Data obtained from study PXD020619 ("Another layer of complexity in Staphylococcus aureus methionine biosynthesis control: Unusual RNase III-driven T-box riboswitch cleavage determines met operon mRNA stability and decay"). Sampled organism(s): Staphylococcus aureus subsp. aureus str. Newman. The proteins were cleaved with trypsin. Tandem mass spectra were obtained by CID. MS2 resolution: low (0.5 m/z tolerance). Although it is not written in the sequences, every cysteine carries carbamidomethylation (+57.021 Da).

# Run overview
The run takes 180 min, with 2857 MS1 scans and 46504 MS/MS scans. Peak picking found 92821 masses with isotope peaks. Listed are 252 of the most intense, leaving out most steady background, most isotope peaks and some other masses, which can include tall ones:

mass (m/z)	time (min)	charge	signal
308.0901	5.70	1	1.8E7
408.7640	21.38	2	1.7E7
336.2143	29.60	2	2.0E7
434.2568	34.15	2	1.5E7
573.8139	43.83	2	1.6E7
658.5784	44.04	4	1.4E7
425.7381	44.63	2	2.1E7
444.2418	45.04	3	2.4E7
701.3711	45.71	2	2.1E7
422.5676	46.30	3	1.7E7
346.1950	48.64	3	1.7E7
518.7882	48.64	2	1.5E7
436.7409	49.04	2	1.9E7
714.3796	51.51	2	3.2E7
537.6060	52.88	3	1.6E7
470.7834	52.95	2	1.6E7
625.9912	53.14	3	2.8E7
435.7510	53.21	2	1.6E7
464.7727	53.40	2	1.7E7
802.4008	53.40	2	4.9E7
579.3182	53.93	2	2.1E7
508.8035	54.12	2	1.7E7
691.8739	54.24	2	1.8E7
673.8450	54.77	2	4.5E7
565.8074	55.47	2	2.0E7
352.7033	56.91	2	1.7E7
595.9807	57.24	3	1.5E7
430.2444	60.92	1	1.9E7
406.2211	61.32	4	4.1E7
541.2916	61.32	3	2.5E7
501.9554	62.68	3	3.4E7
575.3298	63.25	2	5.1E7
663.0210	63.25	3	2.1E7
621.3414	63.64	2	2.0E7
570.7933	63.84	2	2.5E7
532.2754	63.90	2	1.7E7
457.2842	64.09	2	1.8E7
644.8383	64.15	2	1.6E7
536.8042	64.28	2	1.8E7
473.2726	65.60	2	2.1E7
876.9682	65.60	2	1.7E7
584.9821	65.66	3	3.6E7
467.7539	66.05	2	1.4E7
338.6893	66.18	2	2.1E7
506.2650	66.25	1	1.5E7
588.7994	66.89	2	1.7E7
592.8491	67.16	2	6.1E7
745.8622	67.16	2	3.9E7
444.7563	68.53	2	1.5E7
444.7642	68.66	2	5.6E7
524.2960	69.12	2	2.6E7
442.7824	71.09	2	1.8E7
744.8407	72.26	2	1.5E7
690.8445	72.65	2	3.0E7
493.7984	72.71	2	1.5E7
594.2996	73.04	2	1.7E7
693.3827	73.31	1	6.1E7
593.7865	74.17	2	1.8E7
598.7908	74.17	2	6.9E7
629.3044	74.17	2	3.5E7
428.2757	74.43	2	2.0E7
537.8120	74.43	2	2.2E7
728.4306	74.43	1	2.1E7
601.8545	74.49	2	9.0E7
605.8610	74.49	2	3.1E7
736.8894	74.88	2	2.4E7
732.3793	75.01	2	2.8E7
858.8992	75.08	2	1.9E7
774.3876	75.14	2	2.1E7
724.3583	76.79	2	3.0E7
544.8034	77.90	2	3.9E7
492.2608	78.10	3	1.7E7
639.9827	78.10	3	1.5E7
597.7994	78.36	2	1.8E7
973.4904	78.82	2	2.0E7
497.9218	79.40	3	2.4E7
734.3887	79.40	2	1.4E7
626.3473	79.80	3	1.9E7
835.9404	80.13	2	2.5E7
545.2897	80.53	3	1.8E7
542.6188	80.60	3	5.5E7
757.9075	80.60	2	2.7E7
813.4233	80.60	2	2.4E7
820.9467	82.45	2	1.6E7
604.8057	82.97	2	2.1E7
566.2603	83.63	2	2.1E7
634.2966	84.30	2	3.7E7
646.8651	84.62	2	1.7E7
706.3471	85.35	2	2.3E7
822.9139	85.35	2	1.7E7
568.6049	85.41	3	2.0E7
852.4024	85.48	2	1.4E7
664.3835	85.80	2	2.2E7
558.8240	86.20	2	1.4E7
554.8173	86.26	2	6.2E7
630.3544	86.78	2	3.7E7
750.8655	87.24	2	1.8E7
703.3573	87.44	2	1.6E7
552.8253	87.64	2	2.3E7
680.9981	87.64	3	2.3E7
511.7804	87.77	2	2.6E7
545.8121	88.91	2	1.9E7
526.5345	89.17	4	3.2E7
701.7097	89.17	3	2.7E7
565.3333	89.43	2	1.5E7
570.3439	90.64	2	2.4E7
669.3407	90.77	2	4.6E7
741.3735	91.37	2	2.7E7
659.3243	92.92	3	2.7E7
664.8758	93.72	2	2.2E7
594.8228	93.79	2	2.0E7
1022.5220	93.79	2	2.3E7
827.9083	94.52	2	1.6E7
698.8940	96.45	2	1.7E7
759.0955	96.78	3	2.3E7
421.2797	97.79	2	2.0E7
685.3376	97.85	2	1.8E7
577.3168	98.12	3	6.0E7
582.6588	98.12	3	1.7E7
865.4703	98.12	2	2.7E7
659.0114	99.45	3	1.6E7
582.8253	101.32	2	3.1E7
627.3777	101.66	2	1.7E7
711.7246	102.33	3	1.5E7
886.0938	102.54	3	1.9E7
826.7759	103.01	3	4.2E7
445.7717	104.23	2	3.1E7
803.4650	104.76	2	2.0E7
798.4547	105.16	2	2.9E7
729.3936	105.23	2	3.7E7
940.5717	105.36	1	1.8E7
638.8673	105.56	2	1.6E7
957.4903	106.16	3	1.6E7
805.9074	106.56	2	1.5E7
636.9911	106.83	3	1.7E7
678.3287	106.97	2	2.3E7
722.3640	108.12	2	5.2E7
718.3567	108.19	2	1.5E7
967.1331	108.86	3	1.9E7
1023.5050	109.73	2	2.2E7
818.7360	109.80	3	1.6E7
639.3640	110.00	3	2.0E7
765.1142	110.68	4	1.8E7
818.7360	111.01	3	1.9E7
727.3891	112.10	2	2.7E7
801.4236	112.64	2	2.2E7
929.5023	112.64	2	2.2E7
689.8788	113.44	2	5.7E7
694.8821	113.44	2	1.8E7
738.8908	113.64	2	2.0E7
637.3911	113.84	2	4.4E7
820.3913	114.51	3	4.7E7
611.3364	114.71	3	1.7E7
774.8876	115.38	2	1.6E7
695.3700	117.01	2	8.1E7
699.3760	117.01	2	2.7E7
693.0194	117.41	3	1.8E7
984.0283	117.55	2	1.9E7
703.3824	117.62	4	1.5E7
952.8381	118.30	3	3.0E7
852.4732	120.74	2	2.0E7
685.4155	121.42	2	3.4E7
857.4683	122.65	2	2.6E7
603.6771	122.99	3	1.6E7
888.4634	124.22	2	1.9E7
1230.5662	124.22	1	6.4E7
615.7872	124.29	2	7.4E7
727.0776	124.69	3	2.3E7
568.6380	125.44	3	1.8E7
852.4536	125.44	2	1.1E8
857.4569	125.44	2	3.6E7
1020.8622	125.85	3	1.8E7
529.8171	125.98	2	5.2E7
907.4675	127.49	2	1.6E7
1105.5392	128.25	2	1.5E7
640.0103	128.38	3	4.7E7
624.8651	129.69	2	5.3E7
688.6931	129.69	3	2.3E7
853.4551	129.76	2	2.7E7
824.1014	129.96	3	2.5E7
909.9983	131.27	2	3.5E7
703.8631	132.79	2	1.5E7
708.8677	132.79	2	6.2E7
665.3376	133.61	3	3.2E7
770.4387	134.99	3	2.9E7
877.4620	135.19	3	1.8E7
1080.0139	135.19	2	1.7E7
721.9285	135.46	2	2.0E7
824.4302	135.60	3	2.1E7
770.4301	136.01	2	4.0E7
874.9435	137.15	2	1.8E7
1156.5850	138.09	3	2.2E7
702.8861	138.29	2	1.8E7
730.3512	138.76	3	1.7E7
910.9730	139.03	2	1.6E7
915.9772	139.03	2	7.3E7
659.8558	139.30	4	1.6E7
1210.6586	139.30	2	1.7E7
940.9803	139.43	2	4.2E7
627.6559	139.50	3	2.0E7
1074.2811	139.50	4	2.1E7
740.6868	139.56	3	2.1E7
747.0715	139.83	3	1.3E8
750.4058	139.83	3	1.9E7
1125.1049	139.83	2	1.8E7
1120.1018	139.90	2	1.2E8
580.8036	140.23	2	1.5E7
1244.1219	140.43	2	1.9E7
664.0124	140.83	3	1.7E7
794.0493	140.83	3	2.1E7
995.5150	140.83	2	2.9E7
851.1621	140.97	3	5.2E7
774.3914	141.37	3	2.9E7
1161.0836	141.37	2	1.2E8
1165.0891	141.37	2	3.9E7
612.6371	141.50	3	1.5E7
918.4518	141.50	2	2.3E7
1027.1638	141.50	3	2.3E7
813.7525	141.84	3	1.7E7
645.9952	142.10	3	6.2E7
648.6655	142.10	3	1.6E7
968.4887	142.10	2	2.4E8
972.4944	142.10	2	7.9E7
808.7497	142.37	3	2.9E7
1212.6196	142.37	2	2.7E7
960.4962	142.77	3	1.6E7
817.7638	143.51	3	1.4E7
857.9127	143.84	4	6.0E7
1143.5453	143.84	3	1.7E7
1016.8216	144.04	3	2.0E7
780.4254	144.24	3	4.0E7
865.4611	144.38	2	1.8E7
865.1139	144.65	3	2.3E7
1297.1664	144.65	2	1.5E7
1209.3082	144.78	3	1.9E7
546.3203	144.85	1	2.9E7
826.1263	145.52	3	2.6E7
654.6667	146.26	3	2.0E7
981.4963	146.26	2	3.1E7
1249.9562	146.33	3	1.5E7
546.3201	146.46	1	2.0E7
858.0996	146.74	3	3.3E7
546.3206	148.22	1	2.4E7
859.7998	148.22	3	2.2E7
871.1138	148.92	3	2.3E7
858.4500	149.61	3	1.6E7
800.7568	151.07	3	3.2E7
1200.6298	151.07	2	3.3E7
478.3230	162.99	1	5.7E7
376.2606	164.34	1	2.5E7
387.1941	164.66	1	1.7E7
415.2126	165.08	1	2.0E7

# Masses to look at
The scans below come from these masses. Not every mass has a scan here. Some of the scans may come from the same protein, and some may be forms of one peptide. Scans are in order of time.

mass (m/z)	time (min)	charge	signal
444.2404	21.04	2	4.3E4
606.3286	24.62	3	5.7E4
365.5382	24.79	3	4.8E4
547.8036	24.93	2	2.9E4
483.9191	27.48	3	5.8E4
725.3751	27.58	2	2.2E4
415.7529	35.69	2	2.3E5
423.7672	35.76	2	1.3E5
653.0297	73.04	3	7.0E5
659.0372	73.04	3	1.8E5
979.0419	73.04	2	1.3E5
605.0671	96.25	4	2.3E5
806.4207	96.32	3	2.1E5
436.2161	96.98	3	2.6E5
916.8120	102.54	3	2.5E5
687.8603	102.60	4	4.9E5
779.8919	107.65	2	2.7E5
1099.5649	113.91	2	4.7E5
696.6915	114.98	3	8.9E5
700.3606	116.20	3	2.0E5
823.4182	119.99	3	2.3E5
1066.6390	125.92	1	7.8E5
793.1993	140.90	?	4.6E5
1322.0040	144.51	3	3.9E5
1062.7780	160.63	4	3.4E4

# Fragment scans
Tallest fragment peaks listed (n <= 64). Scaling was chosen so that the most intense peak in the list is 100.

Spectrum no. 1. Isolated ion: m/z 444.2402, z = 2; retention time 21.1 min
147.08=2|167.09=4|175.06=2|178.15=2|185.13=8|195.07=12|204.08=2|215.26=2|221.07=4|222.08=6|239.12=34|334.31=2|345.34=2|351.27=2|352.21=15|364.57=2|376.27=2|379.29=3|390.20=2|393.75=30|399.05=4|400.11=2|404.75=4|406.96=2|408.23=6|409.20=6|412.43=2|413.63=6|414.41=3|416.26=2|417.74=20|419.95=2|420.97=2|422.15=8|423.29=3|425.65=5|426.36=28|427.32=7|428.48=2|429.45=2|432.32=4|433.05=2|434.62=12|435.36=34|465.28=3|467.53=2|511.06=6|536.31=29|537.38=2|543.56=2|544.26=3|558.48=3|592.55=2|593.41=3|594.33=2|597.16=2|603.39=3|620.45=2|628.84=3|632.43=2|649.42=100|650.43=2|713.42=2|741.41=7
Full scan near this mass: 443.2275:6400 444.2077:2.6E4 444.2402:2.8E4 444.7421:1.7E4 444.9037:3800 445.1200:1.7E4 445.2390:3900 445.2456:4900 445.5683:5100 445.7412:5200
Marked peaks: 351.27: y3, 465.28: y4, 536.31: y5, 649.42: y6, 393.75: y7 2+, 239.12: b2, 352.21: b3, 423.29: b4, 741.41: b7, 221.07: b2-H2O, 713.42: a7, 435.36: precursor-H2O 2+, 650.43: y6 iso1
Top hit: THLANGFK (prob. 0.99)

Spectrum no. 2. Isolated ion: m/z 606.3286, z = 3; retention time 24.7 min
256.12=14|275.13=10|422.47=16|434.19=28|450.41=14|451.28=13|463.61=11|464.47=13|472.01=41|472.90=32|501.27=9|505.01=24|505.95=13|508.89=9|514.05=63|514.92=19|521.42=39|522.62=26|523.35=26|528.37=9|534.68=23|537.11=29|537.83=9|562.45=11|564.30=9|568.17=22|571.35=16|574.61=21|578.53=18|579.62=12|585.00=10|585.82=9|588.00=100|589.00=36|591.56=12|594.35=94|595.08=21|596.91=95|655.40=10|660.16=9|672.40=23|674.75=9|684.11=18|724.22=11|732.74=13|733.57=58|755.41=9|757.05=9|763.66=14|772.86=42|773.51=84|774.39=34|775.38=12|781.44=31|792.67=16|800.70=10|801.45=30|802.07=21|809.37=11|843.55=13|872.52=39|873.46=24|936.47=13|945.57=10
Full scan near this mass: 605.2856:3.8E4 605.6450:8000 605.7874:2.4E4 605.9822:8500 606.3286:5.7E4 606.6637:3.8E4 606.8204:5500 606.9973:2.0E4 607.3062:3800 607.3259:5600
Marked peaks: 256.12: y2, 571.35: y5, 672.40: y6, 773.51: y7, 872.52: y8, 505.01: y9 2+, 684.11: y12 2+, 733.57: y13 2+, 801.45: y14 2+, 809.37: b7, 945.57: b8, 781.44: b14 2+, 521.42: b14 3+, 655.40: y6-NH3, 755.41: y7-H2O, 514.05: b9-H2O 2+, 774.39: y7 iso1, 873.46: y8 iso1
Top hit: NTK[Label:13C(6)15N(2)]VENDK[Label:13C(6)15N(2)]VTTSVETK[Label:13C(6)15N(2)] (prob. 0.99)

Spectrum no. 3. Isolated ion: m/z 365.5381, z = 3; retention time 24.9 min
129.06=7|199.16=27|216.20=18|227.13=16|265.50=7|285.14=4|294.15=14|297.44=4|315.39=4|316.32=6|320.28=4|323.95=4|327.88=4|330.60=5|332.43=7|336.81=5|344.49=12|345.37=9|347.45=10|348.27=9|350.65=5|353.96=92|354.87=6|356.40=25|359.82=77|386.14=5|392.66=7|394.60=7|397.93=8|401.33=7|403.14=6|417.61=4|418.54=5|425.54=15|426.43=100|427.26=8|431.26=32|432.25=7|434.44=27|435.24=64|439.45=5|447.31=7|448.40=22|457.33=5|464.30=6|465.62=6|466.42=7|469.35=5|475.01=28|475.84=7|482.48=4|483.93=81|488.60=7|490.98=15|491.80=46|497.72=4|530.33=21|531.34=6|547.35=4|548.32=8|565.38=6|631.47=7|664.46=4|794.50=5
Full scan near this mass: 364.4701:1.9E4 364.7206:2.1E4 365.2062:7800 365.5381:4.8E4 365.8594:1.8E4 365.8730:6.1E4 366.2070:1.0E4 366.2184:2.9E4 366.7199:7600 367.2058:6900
Marked peaks: 294.15: y2, 431.26: y3, 216.20: y3 2+, 530.33: y4, 631.47: y5, 316.32: y5 2+, 794.50: y6, 397.93: y6 2+, 448.40: y7 2+, 483.93: y8 2+, 464.30: b4, 565.38: b5, 664.46: b6, 401.33: b7 2+, 548.32: b5-NH3, 475.01: b8 2+ or y8-H2O 2+, 359.82: precursor-H2O 3+, 432.25: y3 iso1, 531.34: y4 iso1
Top hit: KATYTVHFK (prob. 0.99)

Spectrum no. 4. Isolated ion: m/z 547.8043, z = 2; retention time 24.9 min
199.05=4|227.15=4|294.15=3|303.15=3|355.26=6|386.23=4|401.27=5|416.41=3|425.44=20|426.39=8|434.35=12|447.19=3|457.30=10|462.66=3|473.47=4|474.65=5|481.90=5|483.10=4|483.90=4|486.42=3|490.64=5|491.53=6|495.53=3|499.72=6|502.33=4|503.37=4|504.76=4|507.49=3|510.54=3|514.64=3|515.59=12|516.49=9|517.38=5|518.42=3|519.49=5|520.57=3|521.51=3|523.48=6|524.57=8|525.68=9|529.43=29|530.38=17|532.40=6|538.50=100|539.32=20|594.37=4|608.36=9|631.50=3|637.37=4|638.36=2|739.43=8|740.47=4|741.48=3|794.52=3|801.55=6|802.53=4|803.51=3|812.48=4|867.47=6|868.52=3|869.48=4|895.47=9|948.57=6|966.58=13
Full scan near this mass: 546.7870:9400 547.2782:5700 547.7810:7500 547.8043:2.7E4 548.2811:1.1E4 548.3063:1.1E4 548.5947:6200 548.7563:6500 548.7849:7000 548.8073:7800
The same neutral mass as scan 3, at another charge and at about the same time. The peaks in common include that scan's y2, y4, y5 and y6.
Marked peaks: 294.15: y2, 530.38: y4, 631.50: y5, 794.52: y6, 895.47: y7, 966.58: y8, 801.55: b7, 447.19: b4-NH3, 538.50: precursor-H2O 2+, 802.53: b7 iso1
Top hit: KATYTVHFK (prob. 0.99)

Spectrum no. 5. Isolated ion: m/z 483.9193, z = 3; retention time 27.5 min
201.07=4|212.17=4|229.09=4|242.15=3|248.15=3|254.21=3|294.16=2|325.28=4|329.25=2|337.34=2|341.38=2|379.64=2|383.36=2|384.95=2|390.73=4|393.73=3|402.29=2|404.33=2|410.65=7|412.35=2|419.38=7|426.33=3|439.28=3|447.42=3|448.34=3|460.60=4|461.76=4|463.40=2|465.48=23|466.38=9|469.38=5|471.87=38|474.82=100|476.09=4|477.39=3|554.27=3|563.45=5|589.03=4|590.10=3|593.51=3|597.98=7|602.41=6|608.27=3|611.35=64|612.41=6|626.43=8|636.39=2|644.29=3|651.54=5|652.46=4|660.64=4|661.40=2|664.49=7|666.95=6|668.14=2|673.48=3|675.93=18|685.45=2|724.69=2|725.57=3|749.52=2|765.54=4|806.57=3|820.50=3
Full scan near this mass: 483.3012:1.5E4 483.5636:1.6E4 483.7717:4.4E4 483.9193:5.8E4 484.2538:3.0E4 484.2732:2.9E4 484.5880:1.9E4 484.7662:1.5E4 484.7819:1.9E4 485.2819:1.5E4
Marked peaks: 563.45: y5, 664.49: y6, 765.54: y7, 383.36: y7 2+, 611.35: y11 2+, 675.93: y12 2+, 685.45: b6, 325.28: b3-H2O
Top hit: VENDKVTTSVETK (prob. 0.99)

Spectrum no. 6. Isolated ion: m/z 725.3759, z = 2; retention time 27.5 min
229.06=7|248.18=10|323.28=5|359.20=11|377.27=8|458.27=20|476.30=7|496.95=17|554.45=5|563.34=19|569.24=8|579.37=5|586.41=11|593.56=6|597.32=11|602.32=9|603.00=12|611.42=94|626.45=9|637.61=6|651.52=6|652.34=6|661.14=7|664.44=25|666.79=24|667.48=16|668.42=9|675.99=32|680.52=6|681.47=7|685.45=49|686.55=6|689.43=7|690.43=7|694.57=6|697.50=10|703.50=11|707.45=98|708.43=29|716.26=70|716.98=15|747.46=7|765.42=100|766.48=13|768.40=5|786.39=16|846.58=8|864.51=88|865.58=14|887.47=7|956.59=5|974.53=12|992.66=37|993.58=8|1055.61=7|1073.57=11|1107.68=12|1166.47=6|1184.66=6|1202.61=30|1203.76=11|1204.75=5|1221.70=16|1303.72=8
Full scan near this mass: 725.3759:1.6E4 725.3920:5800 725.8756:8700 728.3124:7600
Same neutral mass as scan 5, in a different charge state and at about the same time. Recurring here: that scan's b6, y5, y6, y7, y11 2+ and y12 2+.
Marked peaks: 248.18: y2, 377.27: y3, 476.30: y4, 563.34: y5, 664.44: y6, 765.42: y7, 864.51: y8, 992.66: y9, 496.95: y9 2+, 1107.68: y10, 554.45: y10 2+, 1221.70: y11, 611.42: y11 2+, 675.99: y12 2+, 229.06: b2, 458.27: b4, 586.41: b5, 685.45: b6, 786.39: b7, 887.47: b8, 974.53: b9, 1073.57: b10, 1202.61: b11, 1303.72: b12, 359.20: y3-H2O, 747.46: y7-H2O, 846.58: y8-H2O, 569.24: b5-NH3, 768.40: b7-H2O, 956.59: b9-H2O, 1055.61: b10-H2O, 1184.66: b11-H2O, 716.26: precursor-H2O 2+, 686.55: b6 iso1, 766.48: y7 iso1, 865.58: y8 iso1, 993.58: y9 iso1, 1203.76: b11 iso1
Top hit: VENDKVTTSVETK (prob. 0.99)

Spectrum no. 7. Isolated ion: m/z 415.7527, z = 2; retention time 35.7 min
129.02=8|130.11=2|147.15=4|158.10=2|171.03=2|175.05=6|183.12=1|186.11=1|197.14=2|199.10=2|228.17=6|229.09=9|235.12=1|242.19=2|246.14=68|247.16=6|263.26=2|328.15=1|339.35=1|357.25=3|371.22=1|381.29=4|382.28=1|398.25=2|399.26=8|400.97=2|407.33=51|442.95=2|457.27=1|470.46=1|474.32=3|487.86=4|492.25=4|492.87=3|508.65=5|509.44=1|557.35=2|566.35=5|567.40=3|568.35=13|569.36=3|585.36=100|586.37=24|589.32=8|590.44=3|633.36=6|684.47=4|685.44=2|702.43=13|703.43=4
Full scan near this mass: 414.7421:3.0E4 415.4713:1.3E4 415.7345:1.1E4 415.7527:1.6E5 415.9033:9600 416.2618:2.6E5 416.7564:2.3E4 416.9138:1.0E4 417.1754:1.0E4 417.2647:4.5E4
Marked peaks: 147.15: y1, 246.14: y2, 474.32: y4, 589.32: y5, 702.43: y6, 357.25: b3, 585.36: b5, 228.17: y2-H2O, 568.35: b5-NH3, 557.35: a5, 569.36: b5-NH3 iso1, 586.37: b5 iso1, 590.44: y5 iso1, 703.43: y6 iso1
Top hit: KIDIDVK (prob. 0.99)

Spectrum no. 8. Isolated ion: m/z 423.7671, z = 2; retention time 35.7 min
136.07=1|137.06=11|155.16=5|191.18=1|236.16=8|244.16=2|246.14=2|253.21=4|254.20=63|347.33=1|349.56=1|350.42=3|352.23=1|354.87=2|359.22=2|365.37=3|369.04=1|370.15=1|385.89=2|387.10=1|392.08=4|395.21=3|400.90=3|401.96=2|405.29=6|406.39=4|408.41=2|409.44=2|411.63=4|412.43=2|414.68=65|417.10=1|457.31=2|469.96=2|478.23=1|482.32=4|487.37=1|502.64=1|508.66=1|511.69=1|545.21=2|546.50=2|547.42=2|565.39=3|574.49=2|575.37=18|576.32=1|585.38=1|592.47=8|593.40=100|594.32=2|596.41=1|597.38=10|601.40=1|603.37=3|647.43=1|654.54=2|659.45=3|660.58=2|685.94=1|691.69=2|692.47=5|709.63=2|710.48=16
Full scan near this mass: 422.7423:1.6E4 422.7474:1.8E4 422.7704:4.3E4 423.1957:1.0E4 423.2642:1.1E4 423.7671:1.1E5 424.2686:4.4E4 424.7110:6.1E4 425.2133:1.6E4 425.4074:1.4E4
Marked peaks: 155.16: y1, 254.20: y2, 482.32: y4, 597.38: y5, 710.48: y6, 365.37: b3, 593.40: b5, 137.06: y1-H2O, 236.16: y2-H2O, 575.37: b5-H2O, 565.39: a5, 414.68: precursor-H2O 2+, 594.32: b5 iso1
Top hit: K[Label:13C(6)15N(2)]IDIDVK[Label:13C(6)15N(2)] (prob. 0.99)

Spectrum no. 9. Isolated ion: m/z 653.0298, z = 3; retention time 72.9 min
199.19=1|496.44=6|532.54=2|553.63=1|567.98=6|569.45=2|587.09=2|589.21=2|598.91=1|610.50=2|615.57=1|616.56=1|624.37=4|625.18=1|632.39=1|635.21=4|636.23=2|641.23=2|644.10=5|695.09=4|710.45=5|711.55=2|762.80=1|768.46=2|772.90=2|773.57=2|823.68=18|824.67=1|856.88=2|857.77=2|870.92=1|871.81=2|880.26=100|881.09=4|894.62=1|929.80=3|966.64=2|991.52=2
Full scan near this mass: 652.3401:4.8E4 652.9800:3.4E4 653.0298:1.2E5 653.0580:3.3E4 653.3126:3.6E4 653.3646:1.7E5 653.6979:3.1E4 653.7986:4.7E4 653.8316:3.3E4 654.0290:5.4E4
Marked peaks: 710.45: y6, 991.52: y9, 496.44: y9 2+, 695.09: y13 2+, 772.90: y14 2+, 823.68: y15 2+, 880.26: y16 2+, 587.09: y16 3+, 929.80: y17 2+, 966.64: b9, 567.98: b11 2+, 624.37: b12 2+, 711.55: y6 iso1
Top hit: VVITRPANDPALFESTVK (prob. 0.99)

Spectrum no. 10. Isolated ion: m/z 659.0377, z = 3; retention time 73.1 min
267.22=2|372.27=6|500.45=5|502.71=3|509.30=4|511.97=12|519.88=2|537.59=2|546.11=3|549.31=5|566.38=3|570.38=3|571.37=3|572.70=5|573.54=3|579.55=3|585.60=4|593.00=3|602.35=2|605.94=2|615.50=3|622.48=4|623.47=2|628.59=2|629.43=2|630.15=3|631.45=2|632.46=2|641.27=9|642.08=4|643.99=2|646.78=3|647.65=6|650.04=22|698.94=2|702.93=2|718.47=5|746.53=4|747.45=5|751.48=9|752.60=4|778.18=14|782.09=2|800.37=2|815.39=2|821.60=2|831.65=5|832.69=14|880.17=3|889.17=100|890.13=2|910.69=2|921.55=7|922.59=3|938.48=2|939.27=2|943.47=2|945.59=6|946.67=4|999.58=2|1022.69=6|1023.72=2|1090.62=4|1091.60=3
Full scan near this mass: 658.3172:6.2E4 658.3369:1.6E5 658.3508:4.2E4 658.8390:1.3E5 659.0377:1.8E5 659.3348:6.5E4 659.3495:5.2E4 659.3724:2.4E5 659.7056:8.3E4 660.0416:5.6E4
Compared with scan 9, this peptide measures about 18.02 Da heavier. Shifted by that mass, divided by the ion's charge: scan 9's y14 2+ to 782.09, y15 2+ to 832.69, y16 2+ to 889.17.
Marked peaks: 571.37: y5, 718.47: y6, 831.65: y7, 999.58: y9, 500.45: y9 2+, 698.94: y13 2+, 782.09: y14 2+, 832.69: y15 2+, 889.17: y16 2+, 579.55: b5, 747.45: b7, 629.43: b12 2+, 641.27: y12-H2O 2+
Top hit: VVITR[Label:13C(6)15N(4)]PANDPALFESTVK[Label:13C(6)15N(2)] (prob. 0.99)

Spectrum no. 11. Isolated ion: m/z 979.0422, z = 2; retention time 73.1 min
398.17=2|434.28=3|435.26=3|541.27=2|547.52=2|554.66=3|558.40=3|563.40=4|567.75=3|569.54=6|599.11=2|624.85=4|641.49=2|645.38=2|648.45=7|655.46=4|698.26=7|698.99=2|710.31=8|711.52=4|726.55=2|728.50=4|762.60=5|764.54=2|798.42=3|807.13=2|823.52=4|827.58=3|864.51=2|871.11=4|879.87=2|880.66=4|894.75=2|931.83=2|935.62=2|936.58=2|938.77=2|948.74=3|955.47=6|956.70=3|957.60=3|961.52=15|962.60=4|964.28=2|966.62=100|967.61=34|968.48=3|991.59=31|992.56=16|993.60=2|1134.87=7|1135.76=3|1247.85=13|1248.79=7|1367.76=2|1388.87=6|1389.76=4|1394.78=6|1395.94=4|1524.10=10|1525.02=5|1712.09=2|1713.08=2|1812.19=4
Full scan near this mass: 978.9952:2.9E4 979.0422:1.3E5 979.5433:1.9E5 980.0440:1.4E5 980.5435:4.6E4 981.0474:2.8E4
The same neutral mass as scan 9, in a different charge state and at about the same time. The peaks in common include that scan's b9, y6 and y9.
Marked peaks: 434.28: y4, 563.40: y5, 710.31: y6, 894.75: y8, 991.59: y9, 1388.87: y13, 569.54: b5, 966.62: b9, 1134.87: b11, 1247.85: b12, 1394.78: b13, 1524.10: b14, 1712.09: b16, 648.45: b6-H2O, 948.74: b9-H2O, 967.61: b9 iso1, 992.56: y9 iso1, 1135.76: b11 iso1, 1248.79: b12 iso1, 1389.76: y13 iso1, 1395.94: b13 iso1, 1525.02: b14 iso1, 1713.08: b16 iso1
Top hit: VVITRPANDPALFESTVK (prob. 0.99)

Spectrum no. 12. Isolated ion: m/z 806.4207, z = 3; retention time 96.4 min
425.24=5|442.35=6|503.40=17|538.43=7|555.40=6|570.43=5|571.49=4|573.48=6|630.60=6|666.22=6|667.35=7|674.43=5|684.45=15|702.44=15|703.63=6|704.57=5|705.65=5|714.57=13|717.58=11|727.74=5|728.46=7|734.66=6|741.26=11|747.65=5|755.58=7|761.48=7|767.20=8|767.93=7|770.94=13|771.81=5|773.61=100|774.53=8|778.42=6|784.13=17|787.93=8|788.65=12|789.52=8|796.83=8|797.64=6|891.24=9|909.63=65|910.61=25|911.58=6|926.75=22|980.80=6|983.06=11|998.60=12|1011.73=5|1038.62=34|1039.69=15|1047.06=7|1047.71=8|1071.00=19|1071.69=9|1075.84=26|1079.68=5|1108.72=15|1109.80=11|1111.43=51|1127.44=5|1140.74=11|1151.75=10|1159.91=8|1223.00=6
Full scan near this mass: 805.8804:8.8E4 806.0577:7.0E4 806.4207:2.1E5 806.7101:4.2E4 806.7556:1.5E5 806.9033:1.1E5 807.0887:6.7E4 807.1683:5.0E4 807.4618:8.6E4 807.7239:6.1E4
Marked peaks: 1011.73: y9, 784.13: y13 2+, 891.24: y15 2+, 926.75: y16 2+, 983.06: y17 2+, 1047.06: y19 2+, 1075.84: y20 2+, 717.58: y20 3+, 1111.43: y21 2+, 741.26: y21 3+, 1159.91: y22 2+, 773.61: y22 3+, 630.60: b13 2+, 747.65: b15 2+, 1079.68: b21 2+, 1071.00: b21-NH3 2+ or b21-H2O 2+
Top hit: VPAGGALAVDRHDFSGYITETLK (prob. 0.99)

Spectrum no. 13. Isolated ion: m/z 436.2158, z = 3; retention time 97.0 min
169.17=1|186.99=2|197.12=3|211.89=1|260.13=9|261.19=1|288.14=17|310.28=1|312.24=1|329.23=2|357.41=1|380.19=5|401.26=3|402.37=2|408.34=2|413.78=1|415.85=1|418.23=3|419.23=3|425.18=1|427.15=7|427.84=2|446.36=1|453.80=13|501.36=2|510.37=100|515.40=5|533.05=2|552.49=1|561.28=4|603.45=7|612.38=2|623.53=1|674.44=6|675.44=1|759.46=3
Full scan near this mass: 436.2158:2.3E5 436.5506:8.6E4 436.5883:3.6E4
Marked peaks: 759.46: y6, 380.19: y6 2+, 453.80: y7 2+, 510.37: y8 2+, 603.45: y9 2+, 288.14: b2, 401.26: b3, 260.13: a2
Top hit: TWLFFGDQHR (prob. 0.99)

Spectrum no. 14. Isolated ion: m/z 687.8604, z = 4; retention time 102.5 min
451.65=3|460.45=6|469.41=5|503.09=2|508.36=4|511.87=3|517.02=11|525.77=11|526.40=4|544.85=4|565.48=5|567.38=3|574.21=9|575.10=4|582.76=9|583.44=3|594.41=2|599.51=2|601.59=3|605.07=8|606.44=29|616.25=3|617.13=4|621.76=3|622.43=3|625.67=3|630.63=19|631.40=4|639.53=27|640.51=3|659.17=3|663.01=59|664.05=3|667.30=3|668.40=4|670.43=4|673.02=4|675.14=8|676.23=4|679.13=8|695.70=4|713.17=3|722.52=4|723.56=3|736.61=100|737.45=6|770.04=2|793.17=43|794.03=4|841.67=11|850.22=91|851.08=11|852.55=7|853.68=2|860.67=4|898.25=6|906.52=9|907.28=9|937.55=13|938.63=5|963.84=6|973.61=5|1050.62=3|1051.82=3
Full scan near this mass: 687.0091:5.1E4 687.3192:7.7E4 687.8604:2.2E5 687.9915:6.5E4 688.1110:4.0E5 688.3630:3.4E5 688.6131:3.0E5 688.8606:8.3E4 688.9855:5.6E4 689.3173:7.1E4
Marked peaks: 606.44: y10 2+, 663.01: y11 2+, 736.61: y12 2+, 793.17: y13 2+, 850.22: y14 2+, 906.52: y15 2+, 605.07: y15 3+, 594.41: b5, 722.52: b6, 937.55: b8, 1050.62: b9, 525.77: b9 2+, 582.76: b10 2+, 639.53: b11 2+, 630.63: b11-H2O 2+, 938.63: b8 iso1
Top hit: LTHLEQTNINLFIGNWSNHQLQK (prob. 0.90)

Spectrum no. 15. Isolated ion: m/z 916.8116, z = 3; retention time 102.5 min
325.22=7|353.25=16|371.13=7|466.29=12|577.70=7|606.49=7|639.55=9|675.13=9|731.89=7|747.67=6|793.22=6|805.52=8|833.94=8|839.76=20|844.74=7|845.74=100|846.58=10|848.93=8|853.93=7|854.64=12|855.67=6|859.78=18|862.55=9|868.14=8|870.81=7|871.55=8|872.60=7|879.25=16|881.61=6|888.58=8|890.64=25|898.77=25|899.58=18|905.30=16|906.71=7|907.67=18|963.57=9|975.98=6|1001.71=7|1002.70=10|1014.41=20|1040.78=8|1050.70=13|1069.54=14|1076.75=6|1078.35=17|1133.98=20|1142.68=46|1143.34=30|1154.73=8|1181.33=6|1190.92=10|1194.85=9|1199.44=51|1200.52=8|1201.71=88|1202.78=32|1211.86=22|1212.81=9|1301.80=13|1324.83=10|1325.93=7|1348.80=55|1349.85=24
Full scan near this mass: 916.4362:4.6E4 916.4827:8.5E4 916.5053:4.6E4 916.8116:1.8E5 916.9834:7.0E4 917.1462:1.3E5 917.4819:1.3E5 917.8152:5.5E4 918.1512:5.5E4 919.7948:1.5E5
The same neutral mass as scan 14, in a different charge state and at about the same time. Recurring here: scan 14's b9, b11 2+, y10 2+, y13 2+ and y15 2+.
Marked peaks: 854.64: y7, 1040.78: y8, 1154.73: y9, 1211.86: y10, 606.49: y10 2+, 1324.83: y11, 793.22: y13 2+, 906.71: y15 2+, 963.57: y16 2+, 1014.41: y17 2+, 1078.35: y18 2+, 1142.68: y19 2+, 1199.44: y20 2+, 845.74: y21 3+, 1050.70: b9, 639.55: b11 2+, 1181.33: b20 2+, 1301.80: b22 2+, 805.52: b7-H2O, 855.67: y7 iso1, 1212.81: y10 iso1, 1325.93: y11 iso1
Top hit: LTHLEQTNINLFIGNWSNHQLQK (prob. 0.99)

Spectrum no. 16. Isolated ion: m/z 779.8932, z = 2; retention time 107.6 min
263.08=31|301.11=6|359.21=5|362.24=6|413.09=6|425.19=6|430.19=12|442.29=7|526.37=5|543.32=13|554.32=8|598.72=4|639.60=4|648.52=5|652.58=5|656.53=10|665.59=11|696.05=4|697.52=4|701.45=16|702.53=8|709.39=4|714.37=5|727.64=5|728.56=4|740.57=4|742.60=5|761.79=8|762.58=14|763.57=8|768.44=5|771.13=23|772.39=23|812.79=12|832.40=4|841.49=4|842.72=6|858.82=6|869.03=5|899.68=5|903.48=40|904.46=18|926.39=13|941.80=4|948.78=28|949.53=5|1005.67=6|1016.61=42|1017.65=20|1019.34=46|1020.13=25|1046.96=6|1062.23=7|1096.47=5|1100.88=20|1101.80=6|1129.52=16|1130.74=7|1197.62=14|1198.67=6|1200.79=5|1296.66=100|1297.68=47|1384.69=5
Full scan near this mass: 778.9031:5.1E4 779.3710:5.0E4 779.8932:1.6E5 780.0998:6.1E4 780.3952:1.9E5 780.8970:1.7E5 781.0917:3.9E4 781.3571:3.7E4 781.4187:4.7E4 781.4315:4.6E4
Marked peaks: 425.19: y3, 554.32: y4, 701.45: y5, 772.39: y6, 903.48: y7, 1016.61: y8, 1129.52: y9, 1200.79: y10, 665.59: y11 2+, 359.21: b3, 430.19: b4, 543.32: b5, 1005.67: b9, 1384.69: b12, 413.09: b4-NH3, 526.37: b5-NH3, 841.49: b8-NH3, 656.53: y11-H2O 2+ or b6, 771.13: precursor-H2O 2+, 702.53: y5 iso1, 904.46: y7 iso1, 1017.65: y8 iso1
Top hit: NDEAIIMAFEHIR (prob. 0.90)

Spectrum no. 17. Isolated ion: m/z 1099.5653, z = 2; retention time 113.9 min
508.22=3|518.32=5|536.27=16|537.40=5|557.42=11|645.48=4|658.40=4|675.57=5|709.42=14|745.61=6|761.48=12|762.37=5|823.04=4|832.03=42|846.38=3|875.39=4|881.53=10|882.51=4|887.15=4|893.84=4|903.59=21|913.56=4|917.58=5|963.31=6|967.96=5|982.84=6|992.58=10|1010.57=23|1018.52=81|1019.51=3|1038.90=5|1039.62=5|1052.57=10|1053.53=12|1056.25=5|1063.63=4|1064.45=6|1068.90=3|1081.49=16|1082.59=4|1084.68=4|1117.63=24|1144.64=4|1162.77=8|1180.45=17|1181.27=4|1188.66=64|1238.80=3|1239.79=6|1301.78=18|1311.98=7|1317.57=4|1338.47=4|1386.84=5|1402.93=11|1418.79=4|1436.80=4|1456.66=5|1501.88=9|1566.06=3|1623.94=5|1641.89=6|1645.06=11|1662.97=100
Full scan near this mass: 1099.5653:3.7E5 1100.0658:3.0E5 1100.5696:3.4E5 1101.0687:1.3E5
Marked peaks: 557.42: y5, 658.40: y6, 745.61: y7, 903.59: y9, 1018.52: y10, 1117.63: y11, 1188.66: y12, 1301.78: y13, 1402.93: y14, 1662.97: y16, 832.03: y16 2+, 881.53: y17 2+, 536.27: b5, 1010.57: b9, 1081.49: b10, 1641.89: b16, 518.32: b5-H2O, 992.58: b9-H2O, 1063.63: b10-H2O, 1162.77: b11-H2O, 1436.80: b14-NH3, 1623.94: b16-H2O, 508.22: a5, 1053.53: a10, 537.40: b5 iso1, 1019.51: y10 iso1, 1082.59: b10 iso1
Top hit: ADSYVPYTIAVN[Deamidated]GTSTPILSK (prob. 0.99)

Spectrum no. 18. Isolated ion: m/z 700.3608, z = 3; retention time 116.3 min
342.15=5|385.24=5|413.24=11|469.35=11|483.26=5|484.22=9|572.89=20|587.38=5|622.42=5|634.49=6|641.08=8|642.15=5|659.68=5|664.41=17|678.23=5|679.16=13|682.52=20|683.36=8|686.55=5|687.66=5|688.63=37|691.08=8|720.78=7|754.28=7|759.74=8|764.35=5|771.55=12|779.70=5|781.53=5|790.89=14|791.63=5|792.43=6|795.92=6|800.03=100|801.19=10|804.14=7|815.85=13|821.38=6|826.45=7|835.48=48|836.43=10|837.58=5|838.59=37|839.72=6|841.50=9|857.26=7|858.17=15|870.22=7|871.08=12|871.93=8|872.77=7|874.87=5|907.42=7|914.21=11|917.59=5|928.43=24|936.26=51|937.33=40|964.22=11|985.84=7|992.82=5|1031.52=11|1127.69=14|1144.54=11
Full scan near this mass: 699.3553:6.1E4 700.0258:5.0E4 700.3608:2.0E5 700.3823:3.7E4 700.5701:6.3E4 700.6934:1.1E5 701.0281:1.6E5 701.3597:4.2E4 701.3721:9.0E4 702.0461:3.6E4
Marked peaks: 634.49: y5, 781.53: y6, 838.59: y7, 469.35: y8 2+, 664.41: y11 2+, 771.55: y13 2+, 800.03: y14 2+, 835.48: y15 2+, 871.08: y16 2+, 928.43: y17 2+, 790.89: y14-H2O 2+, 342.15: b3-NH3, 413.24: b4-NH3, 483.26: b5-H2O, 484.22: b5-NH3, 754.28: b8-H2O, 1031.52: b10-H2O, 1144.54: b11-H2O, 572.89: b11-H2O 2+, 964.22: b18-H2O 2+, 839.72: y7 iso1
Top hit: QDDAAGTLYNIVGFQTHLK[Label:13C(6)15N(2)] (prob. 0.99)

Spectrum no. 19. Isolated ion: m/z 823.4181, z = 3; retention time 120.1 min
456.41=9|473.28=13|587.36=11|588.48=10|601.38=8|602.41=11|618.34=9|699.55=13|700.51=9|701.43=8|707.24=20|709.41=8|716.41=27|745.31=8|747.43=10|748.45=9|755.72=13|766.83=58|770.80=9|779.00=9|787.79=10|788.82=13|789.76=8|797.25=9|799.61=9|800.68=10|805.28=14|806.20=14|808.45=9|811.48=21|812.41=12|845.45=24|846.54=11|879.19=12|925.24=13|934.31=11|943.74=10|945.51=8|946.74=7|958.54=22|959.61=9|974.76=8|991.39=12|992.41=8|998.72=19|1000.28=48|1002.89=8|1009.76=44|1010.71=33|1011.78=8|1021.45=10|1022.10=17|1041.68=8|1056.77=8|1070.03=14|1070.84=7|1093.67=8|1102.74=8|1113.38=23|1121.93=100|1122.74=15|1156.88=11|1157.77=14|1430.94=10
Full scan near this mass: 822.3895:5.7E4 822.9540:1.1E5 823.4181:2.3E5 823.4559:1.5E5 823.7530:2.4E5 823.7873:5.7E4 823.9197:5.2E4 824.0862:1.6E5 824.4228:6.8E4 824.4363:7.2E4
Marked peaks: 473.28: y4, 602.41: y5, 716.41: y6, 845.45: y7, 958.54: y8, 707.24: y12 2+, 770.80: y13 2+, 879.19: y15 2+, 1000.28: y17 2+, 1121.93: y19 2+, 1056.77: b9, 699.55: b12 2+, 998.72: b17 2+, 934.31: b16 2+ or y16-H2O 2+, 846.54: y7 iso1, 959.61: y8 iso1
Top hit: LIGWNQDTKPEDILENEINAR (prob. 0.99)

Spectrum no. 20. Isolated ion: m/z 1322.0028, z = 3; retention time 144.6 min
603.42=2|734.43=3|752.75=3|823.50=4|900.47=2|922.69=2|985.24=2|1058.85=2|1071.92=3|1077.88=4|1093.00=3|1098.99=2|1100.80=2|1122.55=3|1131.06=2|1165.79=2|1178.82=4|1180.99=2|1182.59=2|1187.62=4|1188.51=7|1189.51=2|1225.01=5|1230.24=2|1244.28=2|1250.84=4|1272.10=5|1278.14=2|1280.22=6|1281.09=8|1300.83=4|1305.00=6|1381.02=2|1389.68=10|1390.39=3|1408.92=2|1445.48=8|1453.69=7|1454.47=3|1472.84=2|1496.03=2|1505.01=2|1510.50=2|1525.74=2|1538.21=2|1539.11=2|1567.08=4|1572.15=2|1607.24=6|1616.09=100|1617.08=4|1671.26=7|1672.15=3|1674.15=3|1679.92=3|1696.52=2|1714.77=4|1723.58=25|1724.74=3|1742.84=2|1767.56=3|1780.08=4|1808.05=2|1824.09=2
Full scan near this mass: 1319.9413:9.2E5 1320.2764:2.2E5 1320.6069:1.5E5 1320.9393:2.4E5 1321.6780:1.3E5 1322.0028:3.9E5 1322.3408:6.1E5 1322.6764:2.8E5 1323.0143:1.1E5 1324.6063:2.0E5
Marked peaks: 823.50: y8, 1250.84: y13, 1408.92: y15, 900.47: y18 2+, 1187.62: y24 2+, 1389.68: y28 2+, 1453.69: y29 2+, 1510.50: y30 2+, 1616.09: y32 2+, 1679.92: y33 2+, 1723.58: y34 2+, 1780.08: y35 2+
Top hit: YELISQPNIQFAGQ[Deamidated]MTGVEGYVESAASGLVAGINLAHK (prob. 0.50) / YELISQPNIQ[Deamidated]FAGQMTGVEGYVESAASGLVAGINLAHK (prob. 0.25) / YELISQPN[Deamidated]IQFAGQMTGVEGYVESAASGLVAGINLAHK (prob. 0.10)
Too few site-determining ions to place the modification firmly.

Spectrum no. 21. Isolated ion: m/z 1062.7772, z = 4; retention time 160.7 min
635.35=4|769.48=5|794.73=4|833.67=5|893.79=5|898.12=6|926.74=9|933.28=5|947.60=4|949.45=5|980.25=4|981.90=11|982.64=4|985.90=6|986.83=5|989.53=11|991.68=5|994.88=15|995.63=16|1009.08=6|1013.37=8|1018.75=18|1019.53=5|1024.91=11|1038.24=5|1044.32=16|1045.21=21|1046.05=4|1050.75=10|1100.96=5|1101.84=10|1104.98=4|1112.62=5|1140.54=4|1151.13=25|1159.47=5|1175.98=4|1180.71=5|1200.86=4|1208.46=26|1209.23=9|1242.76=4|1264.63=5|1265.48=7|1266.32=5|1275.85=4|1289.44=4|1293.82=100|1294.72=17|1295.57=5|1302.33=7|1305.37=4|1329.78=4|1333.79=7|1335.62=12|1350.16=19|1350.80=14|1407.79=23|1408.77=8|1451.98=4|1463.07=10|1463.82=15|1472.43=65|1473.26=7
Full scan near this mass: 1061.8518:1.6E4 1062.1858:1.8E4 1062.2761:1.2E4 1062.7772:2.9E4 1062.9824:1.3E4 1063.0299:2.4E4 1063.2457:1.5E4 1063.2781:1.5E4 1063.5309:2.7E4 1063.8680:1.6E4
Marked peaks: no assignments
Top hit: not identified

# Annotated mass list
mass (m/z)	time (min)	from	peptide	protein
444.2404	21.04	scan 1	THLANGFK	Lytic regulatory protein (A0A0H3KE71)
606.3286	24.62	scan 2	NTK[Label:13C(6)15N(2)]VENDK[Label:13C(6)15N(2)]VTTSVETK[Label:13C(6)15N(2)]	Lytic regulatory protein (A0A0H3KE71)
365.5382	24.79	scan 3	KATYTVHFK	NWMN_1872 (or a close relative)
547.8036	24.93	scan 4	KATYTVHFK	NWMN_1872 (or a close relative)
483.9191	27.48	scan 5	VENDKVTTSVETK	Lytic regulatory protein (A0A0H3KE71)
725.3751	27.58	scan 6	VENDKVTTSVETK	Lytic regulatory protein (A0A0H3KE71)
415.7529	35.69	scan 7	KIDIDVK	NWMN_1872 (or a close relative)
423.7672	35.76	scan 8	K[Label:13C(6)15N(2)]IDIDVK[Label:13C(6)15N(2)]	NWMN_1872 (or a close relative)
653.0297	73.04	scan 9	VVITRPANDPALFESTVK	Uncharacterized protein (A0A0H3K9L8)
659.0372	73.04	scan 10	VVITR[Label:13C(6)15N(4)]PANDPALFESTVK[Label:13C(6)15N(2)]	Uncharacterized protein (A0A0H3K9L8)
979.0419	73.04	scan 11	VVITRPANDPALFESTVK	Uncharacterized protein (A0A0H3K9L8)
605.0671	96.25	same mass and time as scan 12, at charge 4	VPAGGALAVDRHDFSGYITETLK	trmFO
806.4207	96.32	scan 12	VPAGGALAVDRHDFSGYITETLK	trmFO
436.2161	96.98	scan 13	TWLFFGDQHR	assimilatory sulfite reductase (NADPH) (A0A0H3KFA9)
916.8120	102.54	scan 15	LTHLEQTNINLFIGNWSNHQLQK	sspC
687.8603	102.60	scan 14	LTHLEQTNINLFIGNWSNHQLQK	sspC
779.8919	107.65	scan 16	NDEAIIMAFEHIR	pabA
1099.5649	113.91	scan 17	ADSYVPYTIAVN[Deamidated]GTSTPILSK	NWMN_1872
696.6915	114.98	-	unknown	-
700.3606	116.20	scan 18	QDDAAGTLYNIVGFQTHLK[Label:13C(6)15N(2)]	trmFO
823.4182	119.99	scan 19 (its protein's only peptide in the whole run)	LIGWNQDTKPEDILENEINAR	recD2 (rests on one peptide)
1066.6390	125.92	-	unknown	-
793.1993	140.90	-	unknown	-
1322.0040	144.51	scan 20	YELISQPNIQFAGQ[Deamidated]MTGVEGYVESAASGLVAGINLAHK (site uncertain)	trmFO
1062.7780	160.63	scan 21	unknown	-

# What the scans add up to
- Scans 1, 2, 5 and 6: 3 peptides of Lytic regulatory protein (NWMN_2051, A0A0H3KE71). These scans cover residues 211-218 and 321-336 of its 363 residues.
- Scans 3, 4, 7, 8 and 17: 3 peptides of 65 kDa membrane protein (NWMN_1872, A6QIG2). These scans cover residues 430-438, 464-470 and 477-497 of its 584 residues. 2 of the peptides could also come from a close relative.
- Scans 12, 18 and 20: 3 peptides of Methylenetetrahydrofolate--tRNA-(uracil-5-)-methyltransferase TrmFO (trmFO, A6QGF1). These scans cover residues 88-110, 266-284 and 325-362 of its 435 residues.